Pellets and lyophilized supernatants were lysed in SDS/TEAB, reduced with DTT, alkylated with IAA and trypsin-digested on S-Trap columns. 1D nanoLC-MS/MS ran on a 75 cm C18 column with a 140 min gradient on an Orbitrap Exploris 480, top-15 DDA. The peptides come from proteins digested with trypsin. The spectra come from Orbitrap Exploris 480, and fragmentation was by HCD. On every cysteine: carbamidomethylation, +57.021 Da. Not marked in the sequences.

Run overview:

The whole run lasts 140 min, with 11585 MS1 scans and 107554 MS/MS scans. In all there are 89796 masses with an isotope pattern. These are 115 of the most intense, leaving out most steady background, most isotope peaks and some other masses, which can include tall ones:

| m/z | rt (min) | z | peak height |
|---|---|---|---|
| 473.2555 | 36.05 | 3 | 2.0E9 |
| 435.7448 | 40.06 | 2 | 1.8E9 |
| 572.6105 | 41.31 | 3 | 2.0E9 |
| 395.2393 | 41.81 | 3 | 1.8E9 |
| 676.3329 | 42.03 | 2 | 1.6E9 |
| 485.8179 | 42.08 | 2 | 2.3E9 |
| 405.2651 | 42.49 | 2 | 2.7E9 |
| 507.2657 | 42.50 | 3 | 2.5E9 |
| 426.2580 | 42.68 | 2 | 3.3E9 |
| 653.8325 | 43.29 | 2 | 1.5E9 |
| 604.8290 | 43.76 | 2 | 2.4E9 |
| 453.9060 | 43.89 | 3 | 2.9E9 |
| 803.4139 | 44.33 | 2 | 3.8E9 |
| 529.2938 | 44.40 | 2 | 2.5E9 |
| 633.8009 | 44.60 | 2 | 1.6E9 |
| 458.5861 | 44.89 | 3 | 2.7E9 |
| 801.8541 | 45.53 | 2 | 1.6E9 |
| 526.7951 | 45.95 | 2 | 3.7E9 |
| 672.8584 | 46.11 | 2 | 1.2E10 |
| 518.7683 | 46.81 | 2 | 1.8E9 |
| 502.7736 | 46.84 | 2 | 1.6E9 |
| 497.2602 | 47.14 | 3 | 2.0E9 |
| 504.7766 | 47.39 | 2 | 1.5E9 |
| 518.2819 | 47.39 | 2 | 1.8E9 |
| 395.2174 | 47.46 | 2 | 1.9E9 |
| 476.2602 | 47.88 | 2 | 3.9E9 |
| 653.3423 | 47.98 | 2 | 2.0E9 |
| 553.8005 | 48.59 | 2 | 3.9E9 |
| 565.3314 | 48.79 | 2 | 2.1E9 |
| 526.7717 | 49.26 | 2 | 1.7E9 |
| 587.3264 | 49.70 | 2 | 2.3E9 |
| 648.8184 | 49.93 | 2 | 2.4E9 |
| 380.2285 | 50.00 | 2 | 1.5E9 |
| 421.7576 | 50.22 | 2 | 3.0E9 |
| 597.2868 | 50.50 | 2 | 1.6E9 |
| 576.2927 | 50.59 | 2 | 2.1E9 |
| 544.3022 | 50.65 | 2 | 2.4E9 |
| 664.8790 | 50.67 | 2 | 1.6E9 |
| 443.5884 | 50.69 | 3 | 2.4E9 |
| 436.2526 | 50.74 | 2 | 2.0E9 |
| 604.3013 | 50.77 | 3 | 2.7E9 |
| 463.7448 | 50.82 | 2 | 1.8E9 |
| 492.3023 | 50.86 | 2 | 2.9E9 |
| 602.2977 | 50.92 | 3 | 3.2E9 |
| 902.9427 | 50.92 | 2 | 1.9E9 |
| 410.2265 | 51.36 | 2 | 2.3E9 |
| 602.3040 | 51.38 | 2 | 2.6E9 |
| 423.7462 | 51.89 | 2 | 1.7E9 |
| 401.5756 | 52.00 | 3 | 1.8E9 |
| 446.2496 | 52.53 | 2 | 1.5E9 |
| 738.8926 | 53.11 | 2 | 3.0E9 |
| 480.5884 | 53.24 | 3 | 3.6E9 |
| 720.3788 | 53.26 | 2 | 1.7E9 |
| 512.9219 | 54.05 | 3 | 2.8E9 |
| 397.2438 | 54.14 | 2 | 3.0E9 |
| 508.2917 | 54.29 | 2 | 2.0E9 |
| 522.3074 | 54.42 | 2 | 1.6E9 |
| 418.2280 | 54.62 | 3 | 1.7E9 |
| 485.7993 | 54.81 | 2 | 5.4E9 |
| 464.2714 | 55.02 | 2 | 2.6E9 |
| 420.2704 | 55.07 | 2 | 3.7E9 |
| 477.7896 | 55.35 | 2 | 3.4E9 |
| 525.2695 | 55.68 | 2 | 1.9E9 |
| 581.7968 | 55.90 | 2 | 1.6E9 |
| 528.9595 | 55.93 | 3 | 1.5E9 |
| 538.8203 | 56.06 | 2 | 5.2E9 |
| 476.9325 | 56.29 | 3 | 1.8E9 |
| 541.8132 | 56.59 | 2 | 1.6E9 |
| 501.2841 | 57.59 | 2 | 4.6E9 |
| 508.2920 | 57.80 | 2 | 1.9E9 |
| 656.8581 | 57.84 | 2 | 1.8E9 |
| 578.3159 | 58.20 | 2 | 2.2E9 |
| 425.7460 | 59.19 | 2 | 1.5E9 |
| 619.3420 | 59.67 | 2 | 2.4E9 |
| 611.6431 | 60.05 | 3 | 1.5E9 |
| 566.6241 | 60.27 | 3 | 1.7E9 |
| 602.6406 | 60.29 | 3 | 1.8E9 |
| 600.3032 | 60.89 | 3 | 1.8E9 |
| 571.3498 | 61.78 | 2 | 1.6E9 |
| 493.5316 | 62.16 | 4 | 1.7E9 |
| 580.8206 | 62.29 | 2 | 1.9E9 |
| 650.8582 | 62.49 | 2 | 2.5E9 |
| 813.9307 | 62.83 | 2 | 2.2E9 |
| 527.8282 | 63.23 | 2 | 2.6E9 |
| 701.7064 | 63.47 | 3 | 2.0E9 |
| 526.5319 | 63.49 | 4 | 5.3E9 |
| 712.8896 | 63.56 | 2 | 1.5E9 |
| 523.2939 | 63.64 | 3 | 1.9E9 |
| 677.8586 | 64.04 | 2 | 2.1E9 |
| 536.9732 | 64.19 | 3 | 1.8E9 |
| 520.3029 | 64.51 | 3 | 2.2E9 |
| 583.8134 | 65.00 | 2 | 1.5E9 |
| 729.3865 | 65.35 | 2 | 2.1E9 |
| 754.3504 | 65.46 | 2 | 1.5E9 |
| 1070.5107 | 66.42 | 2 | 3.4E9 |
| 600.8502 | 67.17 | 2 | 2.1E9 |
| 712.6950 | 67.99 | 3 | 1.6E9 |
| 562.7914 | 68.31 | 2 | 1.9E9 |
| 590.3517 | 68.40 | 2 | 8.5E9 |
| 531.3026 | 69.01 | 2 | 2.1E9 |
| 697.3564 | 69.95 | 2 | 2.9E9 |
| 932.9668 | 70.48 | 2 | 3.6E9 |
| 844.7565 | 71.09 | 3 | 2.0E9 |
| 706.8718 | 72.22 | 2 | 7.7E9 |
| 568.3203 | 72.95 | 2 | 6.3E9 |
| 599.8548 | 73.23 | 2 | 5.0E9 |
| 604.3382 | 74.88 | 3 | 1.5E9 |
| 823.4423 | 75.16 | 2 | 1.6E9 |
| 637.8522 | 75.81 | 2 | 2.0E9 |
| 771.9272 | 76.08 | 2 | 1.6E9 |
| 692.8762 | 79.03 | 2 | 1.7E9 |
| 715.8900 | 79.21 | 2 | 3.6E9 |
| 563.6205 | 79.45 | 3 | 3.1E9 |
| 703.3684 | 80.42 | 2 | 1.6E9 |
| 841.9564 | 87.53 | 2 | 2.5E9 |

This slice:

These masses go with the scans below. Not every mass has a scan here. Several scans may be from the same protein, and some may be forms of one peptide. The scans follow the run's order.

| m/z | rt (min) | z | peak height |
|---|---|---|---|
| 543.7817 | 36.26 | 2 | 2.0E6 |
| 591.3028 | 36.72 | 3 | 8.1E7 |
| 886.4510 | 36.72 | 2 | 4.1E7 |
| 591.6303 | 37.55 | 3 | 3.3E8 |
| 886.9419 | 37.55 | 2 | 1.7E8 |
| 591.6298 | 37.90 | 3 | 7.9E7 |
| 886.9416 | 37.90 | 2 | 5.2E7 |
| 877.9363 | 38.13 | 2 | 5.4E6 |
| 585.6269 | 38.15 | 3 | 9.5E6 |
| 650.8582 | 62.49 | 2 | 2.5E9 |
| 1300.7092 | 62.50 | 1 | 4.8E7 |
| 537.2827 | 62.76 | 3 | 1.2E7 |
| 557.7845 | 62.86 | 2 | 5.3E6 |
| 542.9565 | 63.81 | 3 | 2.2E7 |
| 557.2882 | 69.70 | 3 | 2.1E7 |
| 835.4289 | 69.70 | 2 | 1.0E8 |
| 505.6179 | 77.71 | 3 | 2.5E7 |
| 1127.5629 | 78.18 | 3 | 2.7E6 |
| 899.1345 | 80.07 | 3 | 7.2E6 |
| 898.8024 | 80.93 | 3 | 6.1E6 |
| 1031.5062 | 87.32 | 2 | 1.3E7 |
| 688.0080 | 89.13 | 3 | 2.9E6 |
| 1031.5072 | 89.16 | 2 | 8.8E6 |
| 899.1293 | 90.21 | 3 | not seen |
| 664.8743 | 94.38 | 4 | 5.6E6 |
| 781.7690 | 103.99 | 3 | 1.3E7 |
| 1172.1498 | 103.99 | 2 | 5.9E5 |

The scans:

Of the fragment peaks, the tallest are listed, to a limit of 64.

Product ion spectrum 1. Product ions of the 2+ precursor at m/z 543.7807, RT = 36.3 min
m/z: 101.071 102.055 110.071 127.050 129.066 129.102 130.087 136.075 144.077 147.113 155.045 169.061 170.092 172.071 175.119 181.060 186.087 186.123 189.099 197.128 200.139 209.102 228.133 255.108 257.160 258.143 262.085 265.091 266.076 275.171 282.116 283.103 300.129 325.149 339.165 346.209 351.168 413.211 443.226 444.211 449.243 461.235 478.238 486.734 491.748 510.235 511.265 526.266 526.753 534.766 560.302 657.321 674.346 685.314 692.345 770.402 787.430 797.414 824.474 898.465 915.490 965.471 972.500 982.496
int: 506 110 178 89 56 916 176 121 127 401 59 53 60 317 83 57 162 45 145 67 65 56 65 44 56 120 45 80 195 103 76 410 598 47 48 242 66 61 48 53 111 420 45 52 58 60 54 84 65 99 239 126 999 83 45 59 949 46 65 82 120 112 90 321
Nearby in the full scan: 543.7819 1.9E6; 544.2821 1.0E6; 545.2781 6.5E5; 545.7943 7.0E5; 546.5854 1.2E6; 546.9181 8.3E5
Rank 1: NGQINVDAQK (prob. 99%)
Source protein: OmpA family protein (DWX27_07550, A0A3E4KW00, Bacteroides intestinalis)
Fragment annotation: immonium Q 101.07 | y1-H2O 129.10 | y1-NH3 130.09 | a2 144.08 | y1 147.11 | b2-NH3 155.05 | b2 172.07 | internal-GQ 186.09 | internal-IN-CO 200.14 | internal-IN 228.13 | y2-H2O 257.16 | y2-NH3 258.14 | y2 275.17 | b3-H2O 282.12 | b3-NH3 283.10 | b3 300.13 | y3 346.21 | b4 413.21 | y4-H2O 443.23 | y4-NH3 444.21 | y8-H2O^2+ 449.24 | y4 461.24 | b5-NH3 510.24 | y5 560.30 | y6-NH3 657.32 | y6 674.35 | y7-NH3 770.40 | y7 787.43 | y8-NH3 898.47 | y8 915.49

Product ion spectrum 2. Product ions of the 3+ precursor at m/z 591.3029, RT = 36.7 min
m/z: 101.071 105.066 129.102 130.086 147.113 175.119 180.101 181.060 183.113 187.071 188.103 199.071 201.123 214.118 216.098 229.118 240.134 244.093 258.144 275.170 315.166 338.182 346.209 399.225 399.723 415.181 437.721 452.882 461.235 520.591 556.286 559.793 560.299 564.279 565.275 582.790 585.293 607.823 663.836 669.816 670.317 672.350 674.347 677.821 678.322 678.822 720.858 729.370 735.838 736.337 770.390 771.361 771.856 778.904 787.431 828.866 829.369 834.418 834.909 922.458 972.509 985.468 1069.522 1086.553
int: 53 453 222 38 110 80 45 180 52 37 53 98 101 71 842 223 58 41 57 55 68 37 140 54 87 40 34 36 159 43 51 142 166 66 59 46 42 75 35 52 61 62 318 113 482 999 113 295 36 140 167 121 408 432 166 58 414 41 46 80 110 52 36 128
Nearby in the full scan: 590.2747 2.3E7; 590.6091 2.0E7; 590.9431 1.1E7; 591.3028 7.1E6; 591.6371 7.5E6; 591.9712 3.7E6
Against scan 1, the neutral mass is about 685.34 Da heavier. Recurring here: that scan's y1, y2, y3, y4, y5, y6 and y7. Shifted by that mass: that scan's b3 to 985.47 (b9 here).
Rank 1: SQVNEKNGQINVDAQK (prob. 99%)
Source protein: OmpA family protein (DWX27_07550, A0A3E4KW00, Bacteroides intestinalis)
Fragment annotation: immonium Q 101.07 | y1-H2O 129.10 | y1-NH3 130.09 | y1 147.11 | internal-DA 187.07 | a2 188.10 | b2-NH3 199.07 | internal-VN 214.12 | b2 216.10 | internal-NE 244.09 | y2-NH3 258.14 | y2 275.17 | b3 315.17 | y3 346.21 | y4 461.24 | y5 560.30 | p-H2O^3+ 585.29 | y11^2+ 607.82 | y12-NH3^2+ 663.84 | y12^2+ 672.35 | y6 674.35 | y13-NH3^2+ 720.86 | y13^2+ 729.37 | y14^2+ 778.90 | y7 787.43 | y15-NH3^2+ 834.42 | y9 972.51 | b9 985.47 | y10-NH3 1069.52 | y10 1086.55

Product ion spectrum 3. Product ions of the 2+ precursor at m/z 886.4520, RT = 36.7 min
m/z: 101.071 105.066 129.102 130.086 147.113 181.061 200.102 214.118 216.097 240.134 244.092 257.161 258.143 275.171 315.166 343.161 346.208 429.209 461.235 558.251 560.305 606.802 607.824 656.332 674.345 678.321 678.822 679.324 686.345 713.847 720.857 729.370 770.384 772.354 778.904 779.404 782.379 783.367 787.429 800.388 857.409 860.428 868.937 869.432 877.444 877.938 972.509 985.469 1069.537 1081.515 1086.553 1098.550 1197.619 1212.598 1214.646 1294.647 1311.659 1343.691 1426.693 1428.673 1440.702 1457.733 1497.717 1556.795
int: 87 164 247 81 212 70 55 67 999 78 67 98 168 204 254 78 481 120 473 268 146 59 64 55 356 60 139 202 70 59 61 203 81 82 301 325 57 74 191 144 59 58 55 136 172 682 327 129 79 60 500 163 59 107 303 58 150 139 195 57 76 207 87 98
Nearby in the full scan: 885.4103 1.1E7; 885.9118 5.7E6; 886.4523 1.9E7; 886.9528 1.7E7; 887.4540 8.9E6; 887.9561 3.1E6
Same neutral mass as scan 2, in a different charge state and at about the same time. Recurring here: scan 2's y5, y6, y7, y9, y10, y11^2+, y13^2+ and y14^2+.
Rank 1: SQVNEKNGQINVDAQK (prob. 99%)
Source protein: OmpA family protein (DWX27_07550, A0A3E4KW00, Bacteroides intestinalis)
Fragment annotation: immonium Q 101.07 | y1-H2O 129.10 | y1-NH3 130.09 | y1 147.11 | internal-AQ 200.10 | internal-VN 214.12 | b2 216.10 | internal-NE 244.09 | y2-H2O 257.16 | y2-NH3 258.14 | y2 275.17 | b3 315.17 | internal-VNE 343.16 | y3 346.21 | b4 429.21 | y4 461.24 | b5 558.25 | y5 560.31 | b11^2+ 606.80 | y11^2+ 607.82 | b12^2+ 656.33 | y6 674.35 | b6 686.35 | b13^2+ 713.85 | y13-NH3^2+ 720.86 | y13^2+ 729.37 | y14-NH3^2+ 770.38 | y14^2+ 778.90 | y14^2+ isotope 779.40 | b7-H2O 782.38 | b7-NH3 783.37 | y7 787.43 | b7 800.39 | b8 857.41 | p-H2O^2+ 877.44 | p-NH3^2+ 877.94 | y9 972.51 | b9 985.47 | b10-NH3 1081.52 | y10 1086.55 | b10 1098.55 | y11-NH3 1197.62 | b11 1212.60 | y11 1214.65 | b12-NH3 1294.65 | b12 1311.66 | y12 1343.69 | b13 1426.69 | y13-NH3 1440.70 | y13 1457.73 | b14 1497.72 | y14 1556.80

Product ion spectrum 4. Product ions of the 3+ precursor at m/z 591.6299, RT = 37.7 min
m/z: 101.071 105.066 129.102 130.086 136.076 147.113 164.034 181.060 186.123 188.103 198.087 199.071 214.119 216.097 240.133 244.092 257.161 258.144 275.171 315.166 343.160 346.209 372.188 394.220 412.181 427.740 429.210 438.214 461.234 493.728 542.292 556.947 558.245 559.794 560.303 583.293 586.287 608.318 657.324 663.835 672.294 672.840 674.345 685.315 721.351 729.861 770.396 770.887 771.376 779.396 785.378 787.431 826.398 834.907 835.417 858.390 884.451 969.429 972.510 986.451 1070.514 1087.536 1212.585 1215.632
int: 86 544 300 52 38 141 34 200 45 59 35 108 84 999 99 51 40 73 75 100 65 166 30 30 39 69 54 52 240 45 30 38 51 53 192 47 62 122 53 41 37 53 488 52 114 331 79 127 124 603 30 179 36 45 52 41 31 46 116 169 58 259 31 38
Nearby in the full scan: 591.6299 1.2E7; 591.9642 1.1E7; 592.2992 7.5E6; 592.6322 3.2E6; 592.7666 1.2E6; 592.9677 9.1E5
Compared with scan 3, this peptide measures about 0.98 Da heavier. The peaks in common include scan 3's y1, y2, y3, y4, y5, y6, y7 and y9. Moved by the same mass, divided by the ion's charge: scan 3's b8 to 858.39, b9 to 986.45, y10 to 1087.54, y11 to 1215.63, y11^2+ to 608.32.
Rank 1: SQVNEKN[+0.9840]GQINVDAQK (prob. 99%)
Source protein: OmpA family protein (DWX27_07550, A0A3E4KW00, Bacteroides intestinalis)
Fragment annotation: immonium Q 101.07 | y1-H2O 129.10 | y1-NH3 130.09 | y1 147.11 | internal-VN-CO 186.12 | a2 188.10 | b2-H2O 198.09 | b2-NH3 199.07 | internal-VN 214.12 | b2 216.10 | internal-NE 244.09 | y2-H2O 257.16 | y2-NH3 258.14 | y2 275.17 | b3 315.17 | internal-VNE 343.16 | y3 346.21 | internal-NEK 372.19 | y7^2+ 394.22 | b4-NH3 412.18 | b4 429.21 | y4 461.23 | b9^2+ 493.73 | y5-H2O 542.29 | b5 558.25 | y5 560.30 | y11^2+ 608.32 | y6-NH3 657.32 | y12-H2O^2+ 663.84 | y12^2+ 672.84 | y6 674.35 | y13-NH3^2+ 721.35 | y13^2+ 729.86 | y7-NH3 770.40 | y14-NH3^2+ 770.89 | y14^2+ 779.40 | y7 787.43 | y15-NH3^2+ 834.91 | b8 858.39 | b9-NH3 969.43 | y9 972.51 | b9 986.45 | y10-NH3 1070.51 | y10 1087.54 | y11 1215.63

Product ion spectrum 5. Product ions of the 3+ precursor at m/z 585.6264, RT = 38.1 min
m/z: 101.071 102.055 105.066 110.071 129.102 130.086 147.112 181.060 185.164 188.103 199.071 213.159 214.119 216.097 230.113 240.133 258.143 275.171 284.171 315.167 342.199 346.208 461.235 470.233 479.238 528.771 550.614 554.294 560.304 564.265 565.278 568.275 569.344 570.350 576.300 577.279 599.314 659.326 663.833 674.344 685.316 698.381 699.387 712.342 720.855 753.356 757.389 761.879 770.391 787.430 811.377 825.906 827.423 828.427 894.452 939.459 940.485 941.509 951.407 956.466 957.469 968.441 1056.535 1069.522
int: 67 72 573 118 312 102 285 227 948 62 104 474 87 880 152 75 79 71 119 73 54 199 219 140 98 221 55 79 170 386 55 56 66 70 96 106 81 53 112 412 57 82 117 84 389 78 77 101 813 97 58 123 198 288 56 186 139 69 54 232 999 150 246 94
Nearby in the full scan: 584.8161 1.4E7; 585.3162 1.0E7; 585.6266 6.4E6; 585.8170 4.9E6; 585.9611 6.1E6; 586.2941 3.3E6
Rank 1: SQVNEKN[-17.0265]GQINVDAQK (prob. 45%); alternatively SQVNEKNGQ[-17.0265]INVDAQK (prob. 30%); alternatively anything else (prob. 25%)
The doubt is over which residue is modified.
Source protein: OmpA family protein (DWX27_07550, A0A3E4KW00, Bacteroides intestinalis), if the peptide is right
Fragment annotation (top candidate): immonium Q 101.07 | immonium E 102.06 | y1-H2O 129.10 | y1-NH3 130.09 | y1 147.11 | a2 188.10 | b2-NH3 199.07 | b2 216.10 | y2-NH3 258.14 | y2 275.17 | b3 315.17 | y3 346.21 | y4 461.24 | y5 560.30 | y11^2+ 599.31 | y12^2+ 663.83 | y6 674.34 | y13-NH3^2+ 712.34 | y13^2+ 720.86 | y14-NH3^2+ 761.88 | y14^2+ 770.39 | y7 787.43 | y15-NH3^2+ 825.91 | b9-NH3 951.41 | b9 968.44 | y10 1069.52

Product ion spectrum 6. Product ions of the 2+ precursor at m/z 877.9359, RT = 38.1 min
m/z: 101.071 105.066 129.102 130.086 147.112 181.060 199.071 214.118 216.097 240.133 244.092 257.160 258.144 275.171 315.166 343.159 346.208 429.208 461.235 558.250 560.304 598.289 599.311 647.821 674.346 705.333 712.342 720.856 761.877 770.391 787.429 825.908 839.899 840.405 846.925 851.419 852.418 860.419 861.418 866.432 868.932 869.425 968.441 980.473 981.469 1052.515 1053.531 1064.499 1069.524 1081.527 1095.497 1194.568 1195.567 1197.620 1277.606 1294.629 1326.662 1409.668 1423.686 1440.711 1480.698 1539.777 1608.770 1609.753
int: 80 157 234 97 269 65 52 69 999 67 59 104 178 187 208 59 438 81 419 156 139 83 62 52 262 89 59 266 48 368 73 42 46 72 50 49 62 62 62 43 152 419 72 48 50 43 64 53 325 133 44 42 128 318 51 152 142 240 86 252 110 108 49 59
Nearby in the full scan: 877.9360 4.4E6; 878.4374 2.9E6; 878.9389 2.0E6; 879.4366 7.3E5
Rank 1: SQVNEKN[-17.0265]GQINVDAQK (prob. 45%); alternatively SQVNEKNGQ[-17.0265]INVDAQK (prob. 30%); alternatively anything else (prob. 25%)
The doubt is over which residue is modified.
Source protein: OmpA family protein (DWX27_07550, A0A3E4KW00, Bacteroides intestinalis), if the peptide is right
Fragment annotation (top candidate): immonium Q 101.07 | y1-H2O 129.10 | y1-NH3 130.09 | y1 147.11 | b2-NH3 199.07 | internal-VN 214.12 | b2 216.10 | internal-NE 244.09 | y2-H2O 257.16 | y2-NH3 258.14 | y2 275.17 | b3 315.17 | internal-VNE 343.16 | y3 346.21 | b4 429.21 | y4 461.24 | b5 558.25 | y5 560.30 | b11^2+ 598.29 | y11^2+ 599.31 | b12^2+ 647.82 | y6 674.35 | b13^2+ 705.33 | y13-NH3^2+ 712.34 | y13^2+ 720.86 | y14-NH3^2+ 761.88 | y14^2+ 770.39 | y7 787.43 | y15-NH3^2+ 825.91 | p-H2O^2+ 868.93 | p-NH3^2+ 869.43 | b9 968.44 | a10 1053.53 | b10-NH3 1064.50 | y10 1069.52 | b10 1081.53 | b11 1195.57 | y11 1197.62 | b12-NH3 1277.61 | b12 1294.63 | y12 1326.66 | b13 1409.67 | y13-NH3 1423.69 | y13 1440.71 | b14 1480.70 | y14 1539.78 | b15 1608.77

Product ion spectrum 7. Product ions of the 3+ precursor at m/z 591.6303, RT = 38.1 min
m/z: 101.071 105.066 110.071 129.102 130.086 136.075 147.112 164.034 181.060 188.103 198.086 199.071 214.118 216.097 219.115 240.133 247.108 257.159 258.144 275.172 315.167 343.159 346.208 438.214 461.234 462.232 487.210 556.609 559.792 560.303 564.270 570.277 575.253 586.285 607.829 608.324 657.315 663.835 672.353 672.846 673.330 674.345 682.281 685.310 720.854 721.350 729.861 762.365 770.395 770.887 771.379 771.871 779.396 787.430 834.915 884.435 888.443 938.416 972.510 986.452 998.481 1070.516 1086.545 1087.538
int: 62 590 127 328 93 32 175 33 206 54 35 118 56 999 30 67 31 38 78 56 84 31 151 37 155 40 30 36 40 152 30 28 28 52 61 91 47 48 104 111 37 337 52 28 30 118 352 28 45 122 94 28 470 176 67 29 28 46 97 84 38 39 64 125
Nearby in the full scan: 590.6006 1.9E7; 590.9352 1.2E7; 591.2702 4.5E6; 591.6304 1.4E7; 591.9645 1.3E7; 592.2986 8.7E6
Same precursor as scan 4 and at about the same time. Shared peaks include that scan's y6, y7, y9, y10, y11^2+, y12^2+, y13^2+ and y14^2+.
Rank 1: SQVNEKN[+0.9840]GQINVDAQK (prob. 90%); alternatively SQVN[+0.9840]EKNGQINVDAQK (prob. 5%)
The doubt is over which residue is modified.
Source protein: OmpA family protein (DWX27_07550, A0A3E4KW00, Bacteroides intestinalis)
Fragment annotation (top candidate): immonium Q 101.07 | y1-H2O 129.10 | y1-NH3 130.09 | y1 147.11 | a2 188.10 | b2-H2O 198.09 | b2-NH3 199.07 | internal-VN 214.12 | b2 216.10 | y2-H2O 257.16 | y2-NH3 258.14 | y2 275.17 | b3 315.17 | internal-VNE 343.16 | y3 346.21 | y4 461.23 | y5 560.30 | y11^2+ 608.32 | y6-NH3 657.32 | y12-H2O^2+ 663.84 | y12^2+ 672.85 | y6 674.35 | y13-H2O^2+ 720.85 | y13-NH3^2+ 721.35 | y13^2+ 729.86 | y14-NH3^2+ 770.89 | y14^2+ 779.40 | y7 787.43 | y15-NH3^2+ 834.92 | y9 972.51 | b9 986.45 | y10-NH3 1070.52 | y10 1087.54

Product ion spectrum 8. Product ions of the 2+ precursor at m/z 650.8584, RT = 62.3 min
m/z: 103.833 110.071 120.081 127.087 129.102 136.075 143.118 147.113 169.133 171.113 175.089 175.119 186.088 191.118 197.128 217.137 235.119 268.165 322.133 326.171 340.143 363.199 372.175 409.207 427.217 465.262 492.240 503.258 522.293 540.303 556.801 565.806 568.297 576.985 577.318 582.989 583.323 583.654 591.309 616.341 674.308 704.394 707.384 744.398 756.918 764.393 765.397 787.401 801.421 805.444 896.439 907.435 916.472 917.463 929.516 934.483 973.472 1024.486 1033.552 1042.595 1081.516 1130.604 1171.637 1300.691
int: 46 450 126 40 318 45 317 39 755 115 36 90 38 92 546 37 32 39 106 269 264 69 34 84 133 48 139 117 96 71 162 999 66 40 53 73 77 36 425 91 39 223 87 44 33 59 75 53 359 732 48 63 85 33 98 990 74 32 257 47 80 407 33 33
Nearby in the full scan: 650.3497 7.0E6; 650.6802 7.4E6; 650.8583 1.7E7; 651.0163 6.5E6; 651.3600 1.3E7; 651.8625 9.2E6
Rank 1: AVPVETIVETSR (prob. 99%)
Source protein: OmpA family protein (DWX27_07550, A0A3E4KW00, Bacteroides intestinalis)
Fragment annotation: a2 143.12 | internal-VP-CO 169.13 | b2 171.11 | y1 175.12 | internal-VP 197.13 | b3 268.17 | internal-PVE 326.17 | y3 363.20 | internal-PVET 427.22 | y4 492.24 | internal-PVETI 540.30 | y10-H2O^2+ 556.80 | y10^2+ 565.81 | y5 591.31 | y6 704.39 | y7 805.44 | y8-H2O 916.47 | y8-NH3 917.46 | y8 934.48 | y9 1033.55 | y10 1130.60
Further peaks fit a co-eluting peptide: AMHPVLEELKGQIGEAAR/3 at m/z 650.34, with b3 340.14 | y5 503.26 | y6 616.34 | y7 744.40 | y8 801.42 | b8 907.44 | y9 929.52 | y10 1042.60 | y11 1171.64 | y12 1300.69

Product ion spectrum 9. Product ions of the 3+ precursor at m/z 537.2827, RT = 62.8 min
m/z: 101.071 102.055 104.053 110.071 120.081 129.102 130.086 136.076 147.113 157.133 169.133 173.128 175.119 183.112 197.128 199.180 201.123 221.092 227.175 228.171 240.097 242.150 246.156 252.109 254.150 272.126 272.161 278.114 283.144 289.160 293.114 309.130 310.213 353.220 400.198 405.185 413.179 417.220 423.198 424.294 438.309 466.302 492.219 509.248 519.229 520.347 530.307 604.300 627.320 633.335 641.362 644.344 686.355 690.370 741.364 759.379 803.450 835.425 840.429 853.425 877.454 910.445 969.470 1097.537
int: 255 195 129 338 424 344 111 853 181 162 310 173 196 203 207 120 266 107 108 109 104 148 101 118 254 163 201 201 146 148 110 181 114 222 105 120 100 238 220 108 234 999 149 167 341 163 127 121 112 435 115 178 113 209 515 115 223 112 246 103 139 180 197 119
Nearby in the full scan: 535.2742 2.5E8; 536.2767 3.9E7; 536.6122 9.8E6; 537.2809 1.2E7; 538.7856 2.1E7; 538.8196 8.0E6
Rank 1: ISALQQEVN[-17.0265]NLQNR (prob. 65%); alternatively ISALQQEVNN[-17.0265]LQNR (prob. 5%); alternatively anything else (prob. 30%)
The doubt is over which residue is modified.
Source protein: OmpA family protein (DWX27_07550, A0A3E4KW00, Bacteroides intestinalis), if the peptide is right
Fragment annotation (top candidate): immonium Q 101.07 | immonium E 102.06 | a2 173.13 | y1 175.12 | b2-H2O 183.11 | b2 201.12 | b3-H2O 254.15 | b3 272.16 | y2 289.16 | y3-NH3 400.20 | y3 417.22 | y4 530.31 | y10-H2O^2+ 604.30 | y5-NH3 627.32 | b6 641.36 | y5 644.34 | y6 741.36 | y7 840.43 | y8 969.47 | y9 1097.54

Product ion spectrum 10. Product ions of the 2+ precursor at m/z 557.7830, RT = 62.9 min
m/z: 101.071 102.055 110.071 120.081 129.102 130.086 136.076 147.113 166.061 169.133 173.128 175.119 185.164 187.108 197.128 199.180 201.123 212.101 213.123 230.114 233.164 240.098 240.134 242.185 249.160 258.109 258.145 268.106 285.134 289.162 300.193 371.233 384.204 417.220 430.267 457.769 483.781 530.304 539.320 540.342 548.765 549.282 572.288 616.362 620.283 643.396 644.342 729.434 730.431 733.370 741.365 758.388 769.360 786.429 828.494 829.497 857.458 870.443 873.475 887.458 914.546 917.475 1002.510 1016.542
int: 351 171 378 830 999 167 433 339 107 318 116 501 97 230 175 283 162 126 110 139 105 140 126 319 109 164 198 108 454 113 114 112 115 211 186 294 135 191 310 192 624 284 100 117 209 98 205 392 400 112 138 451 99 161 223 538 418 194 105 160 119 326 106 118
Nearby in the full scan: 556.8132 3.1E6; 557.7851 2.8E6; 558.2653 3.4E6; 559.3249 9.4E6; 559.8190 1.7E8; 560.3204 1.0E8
Rank 1: QEVNNLQNR (prob. 99%)
Source protein: OmpA family protein (DWX27_07550, A0A3E4KW00, Bacteroides intestinalis)
Fragment annotation: a1 101.07 | immonium E 102.06 | y1 175.12 | a2 230.11 | b2-H2O 240.10 | b2 258.11 | y2 289.16 | y3 417.22 | y4 530.30 | y5 644.34 | y6-NH3 741.37 | y6 758.39 | y7 857.46

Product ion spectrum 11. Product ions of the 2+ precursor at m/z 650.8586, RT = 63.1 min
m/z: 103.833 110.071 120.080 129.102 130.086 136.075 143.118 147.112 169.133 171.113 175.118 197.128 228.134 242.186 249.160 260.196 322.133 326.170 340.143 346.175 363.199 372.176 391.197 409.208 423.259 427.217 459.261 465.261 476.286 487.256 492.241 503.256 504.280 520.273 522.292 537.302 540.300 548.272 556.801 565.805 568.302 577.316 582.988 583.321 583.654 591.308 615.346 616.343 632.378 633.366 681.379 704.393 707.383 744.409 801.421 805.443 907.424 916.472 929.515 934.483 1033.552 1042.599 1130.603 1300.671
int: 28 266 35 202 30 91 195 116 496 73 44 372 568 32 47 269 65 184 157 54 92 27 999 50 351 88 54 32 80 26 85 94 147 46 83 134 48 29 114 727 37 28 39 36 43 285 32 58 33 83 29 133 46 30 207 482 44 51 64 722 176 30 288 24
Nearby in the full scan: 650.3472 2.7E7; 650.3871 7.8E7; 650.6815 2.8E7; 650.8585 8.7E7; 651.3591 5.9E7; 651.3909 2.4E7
The same precursor as scan 8. Recurring here: scan 8's y4, y5, y6, y7, y8, y9, y10 and y10^2+.
Rank 1: AVPVETIVETSR (prob. 99%)
Source protein: OmpA family protein (DWX27_07550, A0A3E4KW00, Bacteroides intestinalis)
Fragment annotation: a2 143.12 | b2 171.11 | y1 175.12 | internal-PVE 326.17 | y3-NH3 346.18 | y3 363.20 | internal-PVET 427.22 | y4 492.24 | internal-PVETI 540.30 | y10-H2O^2+ 556.80 | y10^2+ 565.81 | y5 591.31 | y11^2+ 615.35 | y6 704.39 | y7 805.44 | y8-H2O 916.47 | y8 934.48 | y9 1033.55 | y10 1130.60
Further peaks fit a co-eluting peptide: AMHPVLEELKGQIGEAAR/3 at m/z 650.34, with b3 340.14 | y5 503.26 | y6 616.34 | y8 801.42 | y9 929.52 | y10 1042.60

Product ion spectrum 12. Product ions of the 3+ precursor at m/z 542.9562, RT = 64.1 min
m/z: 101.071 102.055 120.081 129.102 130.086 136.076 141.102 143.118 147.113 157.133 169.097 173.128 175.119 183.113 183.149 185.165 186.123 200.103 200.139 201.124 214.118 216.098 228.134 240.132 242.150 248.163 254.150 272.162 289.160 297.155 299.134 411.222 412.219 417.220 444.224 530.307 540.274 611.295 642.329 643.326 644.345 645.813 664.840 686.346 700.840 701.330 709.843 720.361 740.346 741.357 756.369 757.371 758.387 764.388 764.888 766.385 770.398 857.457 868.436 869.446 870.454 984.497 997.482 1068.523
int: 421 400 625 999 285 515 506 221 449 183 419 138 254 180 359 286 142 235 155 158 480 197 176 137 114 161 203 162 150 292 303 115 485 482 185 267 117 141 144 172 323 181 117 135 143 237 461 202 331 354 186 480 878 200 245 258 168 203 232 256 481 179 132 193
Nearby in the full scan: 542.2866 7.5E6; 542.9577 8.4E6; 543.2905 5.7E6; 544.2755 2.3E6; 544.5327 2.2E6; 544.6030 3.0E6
Relative to scan 10, this peptide measures about 512.30 Da heavier. The peaks in common include scan 10's y1, y2, y3, y4, y5, y6 and y7. Moved by the same mass: that scan's b2 to 770.40 (b7 here).
Rank 1: ISALQQEVNNLQNR (prob. 99%)
Source protein: OmpA family protein (DWX27_07550, A0A3E4KW00, Bacteroides intestinalis)
Fragment annotation: immonium Q 101.07 | immonium E 102.06 | a2 173.13 | y1 175.12 | b2-H2O 183.11 | b2 201.12 | b3-H2O 254.15 | b3 272.16 | y2 289.16 | y3 417.22 | y4 530.31 | y5 644.35 | y6-NH3 741.36 | y6 758.39 | b7 770.40 | y7 857.46

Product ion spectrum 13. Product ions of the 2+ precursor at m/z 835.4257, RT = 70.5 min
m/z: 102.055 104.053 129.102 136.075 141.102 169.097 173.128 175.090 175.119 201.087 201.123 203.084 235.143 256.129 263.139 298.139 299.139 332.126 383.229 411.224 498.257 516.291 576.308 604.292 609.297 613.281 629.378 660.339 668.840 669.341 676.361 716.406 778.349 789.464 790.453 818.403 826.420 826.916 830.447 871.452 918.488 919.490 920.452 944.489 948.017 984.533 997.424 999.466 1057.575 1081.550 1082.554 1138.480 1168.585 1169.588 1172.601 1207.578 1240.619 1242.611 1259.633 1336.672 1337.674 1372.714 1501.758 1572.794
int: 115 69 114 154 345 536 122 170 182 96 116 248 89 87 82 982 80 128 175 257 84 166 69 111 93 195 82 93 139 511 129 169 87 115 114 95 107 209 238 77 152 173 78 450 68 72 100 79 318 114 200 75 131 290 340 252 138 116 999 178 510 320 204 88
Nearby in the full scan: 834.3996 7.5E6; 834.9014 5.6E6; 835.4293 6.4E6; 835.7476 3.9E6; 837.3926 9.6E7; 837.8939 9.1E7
Rank 1: PAEISDLNNSINNLR (prob. 99%)
Source protein: OmpA family protein (DWX27_07550, A0A3E4KW00, Bacteroides intestinalis)
Fragment annotation: immonium E 102.06 | a2 141.10 | b2 169.10 | internal-IS-CO 173.13 | y1 175.12 | internal-AE 201.09 | internal-IS 201.12 | b3 298.14 | a4 383.23 | b4 411.22 | b5 498.26 | y4 516.29 | b6 613.28 | y5 629.38 | y6 716.41 | p-H2O^2+ 826.42 | p-NH3^2+ 826.92 | y7 830.45 | y8 944.49 | y9 1057.58 | y10 1172.60 | y11-NH3 1242.61 | y11 1259.63 | y12 1372.71 | y13 1501.76 | y14 1572.79

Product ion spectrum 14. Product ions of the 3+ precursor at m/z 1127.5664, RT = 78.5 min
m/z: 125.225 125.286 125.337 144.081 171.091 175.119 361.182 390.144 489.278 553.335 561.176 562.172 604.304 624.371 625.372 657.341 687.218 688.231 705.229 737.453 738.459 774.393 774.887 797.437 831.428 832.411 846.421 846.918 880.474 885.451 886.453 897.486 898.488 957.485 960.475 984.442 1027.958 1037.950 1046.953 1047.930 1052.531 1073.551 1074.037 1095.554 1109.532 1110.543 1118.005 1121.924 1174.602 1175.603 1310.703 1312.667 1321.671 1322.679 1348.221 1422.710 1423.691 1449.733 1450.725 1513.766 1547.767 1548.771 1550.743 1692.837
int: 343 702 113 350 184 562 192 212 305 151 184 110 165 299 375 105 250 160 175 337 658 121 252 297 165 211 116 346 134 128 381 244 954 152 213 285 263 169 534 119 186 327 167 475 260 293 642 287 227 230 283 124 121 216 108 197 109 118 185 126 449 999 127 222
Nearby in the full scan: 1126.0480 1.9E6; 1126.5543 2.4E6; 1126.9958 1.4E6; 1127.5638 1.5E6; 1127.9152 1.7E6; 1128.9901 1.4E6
Rank 1: SNIVGKPMASLM[+15.9949]MQKAYPGDATVTVCHSRSK (prob. 25%); alternatively SQVNEKN[+0.9840]GQINVDAQKISALQQEVNNLQNR (prob. 15%); alternatively anything else (prob. 60%)
More than one sequence is compatible with the scan.
Fragment annotation (top candidate): b9-H2O 880.47 | b9 898.49 | y9 1073.55 | y10 1174.60 | y10 isotope 1175.60 | b13-CH4SO 1312.67

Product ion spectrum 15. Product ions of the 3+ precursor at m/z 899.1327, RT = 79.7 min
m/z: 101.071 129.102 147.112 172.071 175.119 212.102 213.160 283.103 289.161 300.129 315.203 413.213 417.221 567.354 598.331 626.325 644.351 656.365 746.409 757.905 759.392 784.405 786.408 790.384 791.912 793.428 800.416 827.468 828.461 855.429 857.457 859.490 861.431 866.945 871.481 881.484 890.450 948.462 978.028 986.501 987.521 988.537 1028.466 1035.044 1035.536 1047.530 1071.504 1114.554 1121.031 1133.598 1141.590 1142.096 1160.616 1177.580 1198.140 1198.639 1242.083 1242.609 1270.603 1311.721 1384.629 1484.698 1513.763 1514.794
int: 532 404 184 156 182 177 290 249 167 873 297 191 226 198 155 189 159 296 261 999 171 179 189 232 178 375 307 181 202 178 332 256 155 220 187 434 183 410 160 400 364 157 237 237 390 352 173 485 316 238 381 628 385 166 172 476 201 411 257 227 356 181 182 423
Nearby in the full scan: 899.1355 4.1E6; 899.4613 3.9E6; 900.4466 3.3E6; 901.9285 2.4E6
Rank 1: NGQINVDAQKISALQQEVNNLQNR as its M+1 isotope (prob. 55%); alternatively NGQINVDAQ[+0.9840]KISALQQEVNNLQNR (prob. 30%); alternatively anything else (prob. 15%)
A deamidated peptide is hard to tell from a heavier isotope of the unmodified one.
Source protein: OmpA family protein (DWX27_07550, A0A3E4KW00, Bacteroides intestinalis)
Fragment annotation (top candidate): immonium Q 101.07 | b2 172.07 | y1 175.12 | b3-NH3 283.10 | y2 289.16 | b3 300.13 | b4 413.21 | y3 417.22 | a6 598.33 | b6 626.33 | y5 644.35 | y7 857.46 | y8 986.50 | y18^2+ 1035.04 | y9 1114.55 | y20^2+ 1141.59 | y20^2+ isotope 1142.10 | y21^2+ 1198.14 | y21^2+ isotope 1198.64 | y10 1242.61 | y13 1513.76

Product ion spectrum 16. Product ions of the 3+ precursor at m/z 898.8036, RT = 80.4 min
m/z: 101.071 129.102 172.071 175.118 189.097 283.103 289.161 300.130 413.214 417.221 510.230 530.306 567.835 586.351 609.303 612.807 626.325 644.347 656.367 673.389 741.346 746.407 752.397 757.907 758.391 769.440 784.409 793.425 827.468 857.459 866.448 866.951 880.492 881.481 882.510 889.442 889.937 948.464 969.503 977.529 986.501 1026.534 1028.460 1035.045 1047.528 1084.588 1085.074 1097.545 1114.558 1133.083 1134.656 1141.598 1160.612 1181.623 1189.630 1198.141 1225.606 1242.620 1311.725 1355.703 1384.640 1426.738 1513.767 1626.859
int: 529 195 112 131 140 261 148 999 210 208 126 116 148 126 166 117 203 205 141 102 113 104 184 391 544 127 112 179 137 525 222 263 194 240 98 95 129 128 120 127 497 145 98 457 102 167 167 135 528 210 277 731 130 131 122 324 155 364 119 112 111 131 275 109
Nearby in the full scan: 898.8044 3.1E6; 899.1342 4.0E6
Relative to scan 12, this peptide measures about 1067.54 Da heavier. Recurring here: scan 12's y1, y2, y3, y4, y5, y6 and y7.
Rank 1: NGQINVDAQKISALQQEVNNLQNR (prob. 99%)
Source protein: OmpA family protein (DWX27_07550, A0A3E4KW00, Bacteroides intestinalis)
Fragment annotation: immonium Q 101.07 | b2 172.07 | y1 175.12 | b3-NH3 283.10 | y2 289.16 | b3 300.13 | b4 413.21 | y3 417.22 | b5-NH3 510.23 | y4 530.31 | b6-NH3 609.30 | y10-H2O^2+ 612.81 | b6 626.33 | y5 644.35 | b7 741.35 | y6 758.39 | y7 857.46 | y17^2+ 977.53 | y8 986.50 | y18-NH3^2+ 1026.53 | y18^2+ 1035.05 | y9-NH3 1097.55 | y9 1114.56 | y20-NH3^2+ 1133.08 | y20^2+ 1141.60 | b11 1181.62 | y21-NH3^2+ 1189.63 | y21^2+ 1198.14 | y10-NH3 1225.61 | y10 1242.62 | y11 1355.70 | y12 1426.74 | y13 1513.77 | y14 1626.86

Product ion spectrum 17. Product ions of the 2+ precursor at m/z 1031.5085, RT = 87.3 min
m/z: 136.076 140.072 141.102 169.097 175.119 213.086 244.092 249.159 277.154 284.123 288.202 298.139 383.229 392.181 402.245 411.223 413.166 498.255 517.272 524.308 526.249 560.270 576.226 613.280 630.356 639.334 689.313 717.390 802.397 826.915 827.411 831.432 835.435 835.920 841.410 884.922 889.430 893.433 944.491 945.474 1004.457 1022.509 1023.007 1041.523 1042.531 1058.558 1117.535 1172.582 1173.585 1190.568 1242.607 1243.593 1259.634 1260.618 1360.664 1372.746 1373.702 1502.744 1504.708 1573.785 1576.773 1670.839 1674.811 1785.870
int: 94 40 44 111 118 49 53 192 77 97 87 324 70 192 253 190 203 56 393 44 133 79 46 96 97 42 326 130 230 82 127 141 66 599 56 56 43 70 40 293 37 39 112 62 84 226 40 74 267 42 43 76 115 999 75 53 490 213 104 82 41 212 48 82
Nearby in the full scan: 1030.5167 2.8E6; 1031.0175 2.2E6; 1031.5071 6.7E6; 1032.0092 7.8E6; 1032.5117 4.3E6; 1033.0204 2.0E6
Rank 1: LYDPAEISDLNNSIN[+0.9840]NLR (prob. 95%)
Source protein: OmpA family protein (DWX27_07550, A0A3E4KW00, Bacteroides intestinalis)
Fragment annotation: immonium Y 136.08 | internal-PA-CO 141.10 | internal-PA 169.10 | y1 175.12 | internal-DP 213.09 | a2 249.16 | b2 277.15 | internal-DPA 284.12 | y2 288.20 | internal-PAE 298.14 | b3 392.18 | y3 402.25 | internal-PAEI 411.22 | internal-DPAE 413.17 | internal-PAEIS 498.26 | y4 517.27 | b5 560.27 | internal-PAEISD 613.28 | y5 630.36 | b6 689.31 | y6 717.39 | b7 802.40 | y15-H2O^2+ 826.92 | y15-NH3^2+ 827.41 | y7 831.43 | y15^2+ 835.92 | y16-NH3^2+ 884.92 | b8 889.43 | y16^2+ 893.43 | y8 945.47 | b9 1004.46 | p-H2O^2+ 1022.51 | y9-NH3 1041.52 | y9 1058.56 | b10 1117.54 | y10 1173.59 | y11-H2O 1242.61 | y11-NH3 1243.59 | y11 1260.62 | y12 1373.70 | y13 1502.74 | y14 1573.79 | y15 1670.84 | y16 1785.87

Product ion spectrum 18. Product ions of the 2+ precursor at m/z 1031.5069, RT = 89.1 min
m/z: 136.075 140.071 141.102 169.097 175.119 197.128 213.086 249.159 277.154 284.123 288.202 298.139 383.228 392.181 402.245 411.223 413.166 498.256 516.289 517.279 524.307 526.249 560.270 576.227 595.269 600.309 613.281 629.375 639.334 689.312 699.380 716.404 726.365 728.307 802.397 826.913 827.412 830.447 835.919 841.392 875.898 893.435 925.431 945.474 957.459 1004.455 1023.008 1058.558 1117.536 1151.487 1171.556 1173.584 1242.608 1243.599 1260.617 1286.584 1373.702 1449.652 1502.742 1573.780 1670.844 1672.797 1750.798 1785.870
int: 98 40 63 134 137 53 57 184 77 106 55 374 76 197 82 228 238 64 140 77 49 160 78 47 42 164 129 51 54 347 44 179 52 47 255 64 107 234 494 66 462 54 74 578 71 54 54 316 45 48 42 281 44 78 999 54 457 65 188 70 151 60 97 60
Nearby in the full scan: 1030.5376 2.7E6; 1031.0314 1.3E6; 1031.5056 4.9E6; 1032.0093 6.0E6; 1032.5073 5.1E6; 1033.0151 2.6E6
Same precursor as scan 17, but 2 min later. A modification may sit on another residue here, which would move the fragments between the two sites. Shared peaks include scan 17's y11, y12, y13, y14, y15, y15^2+, y16 and y16^2+.
Rank 1: LYDPAEISDLN[+0.9840]NSINNLR (prob. 95%)
Source protein: OmpA family protein (DWX27_07550, A0A3E4KW00, Bacteroides intestinalis)
Fragment annotation: immonium Y 136.08 | internal-PA-CO 141.10 | internal-PA 169.10 | y1 175.12 | internal-DP 213.09 | a2 249.16 | b2 277.15 | internal-DPA 284.12 | y2 288.20 | internal-PAE 298.14 | b3 392.18 | y3 402.25 | internal-PAEI 411.22 | internal-DPAE 413.17 | internal-PAEIS 498.26 | y4 516.29 | b5 560.27 | internal-PAEISD 613.28 | y5 629.38 | b6 689.31 | y6-NH3 699.38 | y6 716.40 | b7 802.40 | y15-H2O^2+ 826.91 | y15-NH3^2+ 827.41 | y7 830.45 | y15^2+ 835.92 | y16^2+ 893.44 | y8 945.47 | b9 1004.46 | y9 1058.56 | b10 1117.54 | y10 1173.58 | y11-H2O 1242.61 | y11-NH3 1243.60 | y11 1260.62 | y12 1373.70 | y13 1502.74 | y14 1573.78 | y15 1670.84 | y16 1785.87

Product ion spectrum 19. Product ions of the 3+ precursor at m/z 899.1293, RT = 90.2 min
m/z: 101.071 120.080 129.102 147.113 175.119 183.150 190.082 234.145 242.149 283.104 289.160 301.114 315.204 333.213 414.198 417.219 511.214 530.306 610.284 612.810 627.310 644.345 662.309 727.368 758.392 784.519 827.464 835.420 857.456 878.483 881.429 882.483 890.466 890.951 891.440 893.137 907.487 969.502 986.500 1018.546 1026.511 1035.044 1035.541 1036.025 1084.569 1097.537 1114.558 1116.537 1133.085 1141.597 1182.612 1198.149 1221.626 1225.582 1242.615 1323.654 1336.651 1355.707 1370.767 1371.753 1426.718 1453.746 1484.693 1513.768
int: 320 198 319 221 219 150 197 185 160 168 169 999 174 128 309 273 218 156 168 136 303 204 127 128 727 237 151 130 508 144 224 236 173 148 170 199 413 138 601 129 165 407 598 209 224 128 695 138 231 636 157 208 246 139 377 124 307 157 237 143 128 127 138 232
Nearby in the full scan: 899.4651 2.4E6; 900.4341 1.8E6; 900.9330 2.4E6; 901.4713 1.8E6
Compared with scan 16, the neutral mass is about 0.98 Da heavier. Shared peaks include that scan's y9, y10, y11, y12, y13, y18^2+, y20^2+ and y21^2+. Shifted by that mass: scan 16's b3 to 301.11, b4 to 414.20, b6 to 627.31, b11 to 1182.61.
Rank 1: N[+0.9840]GQINVDAQKISALQQEVNNLQNR (prob. 90%); alternatively NGQ[+0.9840]INVDAQKISALQQEVNNLQNR (prob. 5%)
The doubt is over which residue is modified.
Source protein: OmpA family protein (DWX27_07550, A0A3E4KW00, Bacteroides intestinalis)
Fragment annotation (top candidate): immonium Q 101.07 | y1 175.12 | internal-QI 242.15 | b3-H2O 283.10 | y2 289.16 | b3 301.11 | b4 414.20 | y3 417.22 | b5-NH3 511.21 | y4 530.31 | b6-NH3 610.28 | y10-H2O^2+ 612.81 | b6 627.31 | y5 644.35 | y6 758.39 | y7 857.46 | p-H2O^3+ 893.14 | b18^2+ 969.50 | y8 986.50 | b19^2+ 1026.51 | y18^2+ 1035.04 | y18^2+ isotope 1035.54 | y19^2+ 1084.57 | y9-NH3 1097.54 | y9 1114.56 | y20-NH3^2+ 1133.09 | y20^2+ 1141.60 | b11 1182.61 | y21^2+ 1198.15 | y10-NH3 1225.58 | y10 1242.62 | b13-NH3 1323.65 | y11 1355.71 | y12 1426.72 | b14 1453.75 | y13 1513.77

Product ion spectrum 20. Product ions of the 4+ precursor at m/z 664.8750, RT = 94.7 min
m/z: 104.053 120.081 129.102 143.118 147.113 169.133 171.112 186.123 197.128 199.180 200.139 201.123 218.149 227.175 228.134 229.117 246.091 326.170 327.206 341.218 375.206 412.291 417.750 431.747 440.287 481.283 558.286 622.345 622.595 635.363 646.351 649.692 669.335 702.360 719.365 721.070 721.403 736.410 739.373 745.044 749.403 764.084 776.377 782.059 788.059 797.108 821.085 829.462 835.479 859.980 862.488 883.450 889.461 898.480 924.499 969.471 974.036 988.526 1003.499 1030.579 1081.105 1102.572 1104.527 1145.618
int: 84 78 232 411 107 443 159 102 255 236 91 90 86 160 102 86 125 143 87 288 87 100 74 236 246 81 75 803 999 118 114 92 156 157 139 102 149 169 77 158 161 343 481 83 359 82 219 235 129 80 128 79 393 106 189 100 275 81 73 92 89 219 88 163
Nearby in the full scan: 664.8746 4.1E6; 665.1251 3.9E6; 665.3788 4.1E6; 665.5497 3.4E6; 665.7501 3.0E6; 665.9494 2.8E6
Rank 1: AVPVETIVETSRIPESIVTFRQGK (prob. 99%)
Source protein: OmpA family protein (DWX27_07550, A0A3E4KW00, Bacteroides intestinalis)
Fragment annotation: immonium F 120.08 | y1-H2O 129.10 | a2 143.12 | y1 147.11 | b2 171.11 | y2-H2O 186.12 | internal-PVE 326.17 | y11-H2O^2+ 622.35 | y5 635.36 | y17^3+ 649.69 | y19^3+ 721.07 | y19^3+ isotope 721.40 | y6 736.41 | y20^3+ 764.08 | y21^3+ 797.11 | y22^3+ 829.46 | y7 835.48 | y15^2+ 859.98 | y23^3+ 862.49 | y16^2+ 924.50 | y17^2+ 974.04 | y18^2+ 1030.58 | y19^2+ 1081.11 | y20^2+ 1145.62
Further peaks fit a co-eluting peptide: IINVLGSDGKLAE/2 at m/z 664.87, with b2 227.18 | b3 341.22 | b4 440.29 | y8 776.38 | y9 889.46 | y10 988.53 | y11 1102.57

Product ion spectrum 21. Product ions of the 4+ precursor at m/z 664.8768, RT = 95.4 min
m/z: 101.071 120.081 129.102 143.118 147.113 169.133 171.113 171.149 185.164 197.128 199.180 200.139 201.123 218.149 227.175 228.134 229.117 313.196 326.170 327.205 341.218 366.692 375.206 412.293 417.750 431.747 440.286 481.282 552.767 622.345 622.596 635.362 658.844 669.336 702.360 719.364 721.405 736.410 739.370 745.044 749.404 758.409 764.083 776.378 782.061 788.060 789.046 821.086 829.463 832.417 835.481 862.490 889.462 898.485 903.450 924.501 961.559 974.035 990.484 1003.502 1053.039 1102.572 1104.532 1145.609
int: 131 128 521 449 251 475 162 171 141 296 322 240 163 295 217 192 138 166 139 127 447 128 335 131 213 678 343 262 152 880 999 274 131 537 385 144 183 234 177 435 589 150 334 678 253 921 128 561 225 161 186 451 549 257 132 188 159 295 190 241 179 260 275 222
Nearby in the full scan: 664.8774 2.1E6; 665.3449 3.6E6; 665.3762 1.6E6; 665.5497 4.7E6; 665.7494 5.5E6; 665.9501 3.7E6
The same precursor as scan 20. Shared peaks include scan 20's y1, y5, y6, y7, y16^2+, y17^2+, y20^3+ and y22^3+.
Rank 1: AVPVETIVETSRIPESIVTFRQGK (prob. 90%)
Source protein: OmpA family protein (DWX27_07550, A0A3E4KW00, Bacteroides intestinalis)
Fragment annotation: immonium Q 101.07 | immonium F 120.08 | y1-H2O 129.10 | a2 143.12 | y1 147.11 | b2 171.11 | internal-PVE 326.17 | y11-H2O^2+ 622.35 | y5 635.36 | y6 736.41 | y20^3+ 764.08 | y22^3+ 829.46 | y7 835.48 | y16^2+ 924.50 | y17^2+ 974.04
Further peaks fit a co-eluting peptide: GVRPPQNLVEQVASRPYDVLNSAEAREEAK/5 at m/z 665.35, with y2 218.15 | b3 313.20 | b7 749.40 | y7 832.42 | b8 862.49 | y8 903.45 | b9 961.56 | y9 990.48 | y10 1104.53

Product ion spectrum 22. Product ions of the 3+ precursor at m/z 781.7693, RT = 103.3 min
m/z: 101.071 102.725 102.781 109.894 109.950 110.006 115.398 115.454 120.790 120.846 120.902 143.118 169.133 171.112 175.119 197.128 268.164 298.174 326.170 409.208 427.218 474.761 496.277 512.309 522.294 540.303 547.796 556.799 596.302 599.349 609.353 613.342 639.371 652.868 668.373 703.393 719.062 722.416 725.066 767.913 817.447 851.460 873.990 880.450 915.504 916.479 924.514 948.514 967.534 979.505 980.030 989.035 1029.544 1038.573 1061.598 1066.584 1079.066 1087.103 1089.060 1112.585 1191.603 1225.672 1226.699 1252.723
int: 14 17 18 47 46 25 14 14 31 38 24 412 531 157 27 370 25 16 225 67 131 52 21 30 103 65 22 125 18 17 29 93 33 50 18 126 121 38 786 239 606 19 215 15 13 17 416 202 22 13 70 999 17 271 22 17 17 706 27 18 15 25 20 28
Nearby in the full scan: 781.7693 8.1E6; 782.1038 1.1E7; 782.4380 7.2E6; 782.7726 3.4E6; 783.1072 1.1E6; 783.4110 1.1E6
Against scan 20, the neutral mass is about 313.18 Da lighter. The peaks in common include that scan's b2. Shifted by that mass, divided by the ion's charge: scan 20's y15^2+ to 703.39 (y12^2+ here), y16^2+ to 767.91 (y13^2+ here), y17^2+ to 817.45 (y14^2+ here), y18^2+ to 873.99 (y15^2+ here), y19^2+ to 924.51 (y16^2+ here).
Rank 1: AVPVETIVETSRIPESIVTFR (prob. 99%)
Source protein: OmpA family protein (DWX27_07550, A0A3E4KW00, Bacteroides intestinalis)
Fragment annotation: a2 143.12 | internal-VP-CO 169.13 | b2 171.11 | y1 175.12 | internal-VP 197.13 | b3 268.16 | internal-PVE 326.17 | internal-PVET 427.22 | y8^2+ 474.76 | b5 496.28 | internal-PVETI 540.30 | y10^2+ 609.35 | internal-PVETIV 639.37 | y11^2+ 652.87 | y12^2+ 703.39 | y6 722.42 | y19^3+ 725.07 | y13^2+ 767.91 | y14^2+ 817.45 | y7 851.46 | y15^2+ 873.99 | y16-H2O^2+ 915.50 | y16^2+ 924.51 | y8 948.51 | y17-H2O^2+ 980.03 | y17^2+ 989.04 | y18^2+ 1038.57 | y9 1061.60 | y19^2+ 1087.10

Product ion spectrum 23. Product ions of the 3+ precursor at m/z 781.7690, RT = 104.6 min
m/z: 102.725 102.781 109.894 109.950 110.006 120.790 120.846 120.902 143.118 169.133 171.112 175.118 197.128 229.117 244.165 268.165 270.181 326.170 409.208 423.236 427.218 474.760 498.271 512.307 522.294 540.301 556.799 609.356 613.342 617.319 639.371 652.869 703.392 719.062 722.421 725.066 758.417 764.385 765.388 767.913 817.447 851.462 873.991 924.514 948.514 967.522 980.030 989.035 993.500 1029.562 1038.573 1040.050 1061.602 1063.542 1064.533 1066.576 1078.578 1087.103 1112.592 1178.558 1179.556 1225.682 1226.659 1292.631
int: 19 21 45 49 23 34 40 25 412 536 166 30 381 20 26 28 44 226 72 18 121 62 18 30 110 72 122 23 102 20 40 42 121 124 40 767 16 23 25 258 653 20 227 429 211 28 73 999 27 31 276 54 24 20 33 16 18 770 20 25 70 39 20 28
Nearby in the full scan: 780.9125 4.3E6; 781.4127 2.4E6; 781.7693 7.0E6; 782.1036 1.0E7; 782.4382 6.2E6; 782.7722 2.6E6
The same precursor as scan 22. The peaks in common include that scan's y13^2+, y14^2+, y15^2+, y16^2+, y17^2+, y18^2+, y19^2+ and y19^3+.
Rank 1: AVPVETIVETSRIPESIVTFR (prob. 99%)
Source protein: OmpA family protein (DWX27_07550, A0A3E4KW00, Bacteroides intestinalis)
Fragment annotation: a2 143.12 | internal-VP-CO 169.13 | b2 171.11 | y1 175.12 | internal-VP 197.13 | internal-VE 229.12 | b3 268.17 | internal-PVE 326.17 | y3 423.24 | internal-PVET 427.22 | y8^2+ 474.76 | internal-PVETI 540.30 | y10^2+ 609.36 | internal-PVETIV 639.37 | y11^2+ 652.87 | y12^2+ 703.39 | y6 722.42 | y19^3+ 725.07 | y13^2+ 767.91 | y14^2+ 817.45 | y7 851.46 | y15^2+ 873.99 | y16^2+ 924.51 | y8 948.51 | y17-H2O^2+ 980.03 | y17^2+ 989.04 | y18-H2O^2+ 1029.56 | y18^2+ 1038.57 | y9 1061.60 | y19-NH3^2+ 1078.58 | y19^2+ 1087.10

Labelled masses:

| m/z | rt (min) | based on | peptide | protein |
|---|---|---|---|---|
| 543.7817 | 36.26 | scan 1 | NGQINVDAQK | OmpA family protein (A0A3E4KW00) |
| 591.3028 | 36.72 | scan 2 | SQVNEKNGQINVDAQK | OmpA family protein (A0A3E4KW00) |
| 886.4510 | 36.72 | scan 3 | SQVNEKNGQINVDAQK | OmpA family protein (A0A3E4KW00) |
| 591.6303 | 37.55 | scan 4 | SQVNEKN[+0.9840]GQINVDAQK | OmpA family protein (A0A3E4KW00) |
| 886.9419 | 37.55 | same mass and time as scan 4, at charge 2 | SQVNEKN[+0.9840]GQINVDAQK | OmpA family protein (A0A3E4KW00) |
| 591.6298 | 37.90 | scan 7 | SQVNEKN[+0.9840]GQINVDAQK (site uncertain) | OmpA family protein (A0A3E4KW00) |
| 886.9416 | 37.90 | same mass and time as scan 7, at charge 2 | SQVNEKN[+0.9840]GQINVDAQK (site uncertain) | OmpA family protein (A0A3E4KW00) |
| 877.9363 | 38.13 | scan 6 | SQVNEKN[-17.0265]GQINVDAQK (only a guess) | OmpA family protein (A0A3E4KW00), if the peptide is right |
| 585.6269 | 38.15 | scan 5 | SQVNEKN[-17.0265]GQINVDAQK (only a guess) | OmpA family protein (A0A3E4KW00), if the peptide is right |
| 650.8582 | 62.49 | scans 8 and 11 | AVPVETIVETSR | OmpA family protein (A0A3E4KW00) |
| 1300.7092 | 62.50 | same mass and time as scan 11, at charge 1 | AVPVETIVETSR | OmpA family protein (A0A3E4KW00) |
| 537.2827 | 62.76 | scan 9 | ISALQQEVN[-17.0265]NLQNR (uncertain) | OmpA family protein (A0A3E4KW00), if the peptide is right |
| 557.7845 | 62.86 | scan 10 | QEVNNLQNR | OmpA family protein (A0A3E4KW00) |
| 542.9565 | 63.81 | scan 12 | ISALQQEVNNLQNR | OmpA family protein (A0A3E4KW00) |
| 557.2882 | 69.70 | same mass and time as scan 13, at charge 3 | PAEISDLNNSINNLR | OmpA family protein (A0A3E4KW00) |
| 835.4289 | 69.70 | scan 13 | PAEISDLNNSINNLR | OmpA family protein (A0A3E4KW00) |
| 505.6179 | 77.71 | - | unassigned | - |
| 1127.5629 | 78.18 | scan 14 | SNIVGKPMASLM[+15.9949]MQKAYPGDATVTVCHSRSK (only a guess) | - |
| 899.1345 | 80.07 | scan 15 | NGQINVDAQKISALQQEVNNLQNR as its M+1 isotope (uncertain) | OmpA family protein (A0A3E4KW00) |
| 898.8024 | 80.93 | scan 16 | NGQINVDAQKISALQQEVNNLQNR | OmpA family protein (A0A3E4KW00) |
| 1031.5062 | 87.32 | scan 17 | LYDPAEISDLNNSIN[+0.9840]NLR | OmpA family protein (A0A3E4KW00) |
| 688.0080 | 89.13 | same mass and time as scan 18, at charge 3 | LYDPAEISDLN[+0.9840]NSINNLR | OmpA family protein (A0A3E4KW00) |
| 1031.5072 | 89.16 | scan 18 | LYDPAEISDLN[+0.9840]NSINNLR | OmpA family protein (A0A3E4KW00) |
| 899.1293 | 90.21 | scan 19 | N[+0.9840]GQINVDAQKISALQQEVNNLQNR (site uncertain) | OmpA family protein (A0A3E4KW00) |
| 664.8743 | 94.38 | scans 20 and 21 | AVPVETIVETSRIPESIVTFRQGK | OmpA family protein (A0A3E4KW00) |
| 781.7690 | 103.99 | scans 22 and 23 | AVPVETIVETSRIPESIVTFR | OmpA family protein (A0A3E4KW00) |
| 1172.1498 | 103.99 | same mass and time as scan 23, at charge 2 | AVPVETIVETSRIPESIVTFR | OmpA family protein (A0A3E4KW00) |

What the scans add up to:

- Scans 1, 2, 3, 4, 7, 8, 10, 11, 12, 13, 15, 16, 17, 18, 19, 20, 21, 22 and 23: 10 peptides of OmpA family protein (DWX27_07550, A0A3E4KW00, Bacteroides intestinalis). These scans cover residues 209-280 of its 376 residues. Scans 5, 6 and 9 may belong here too.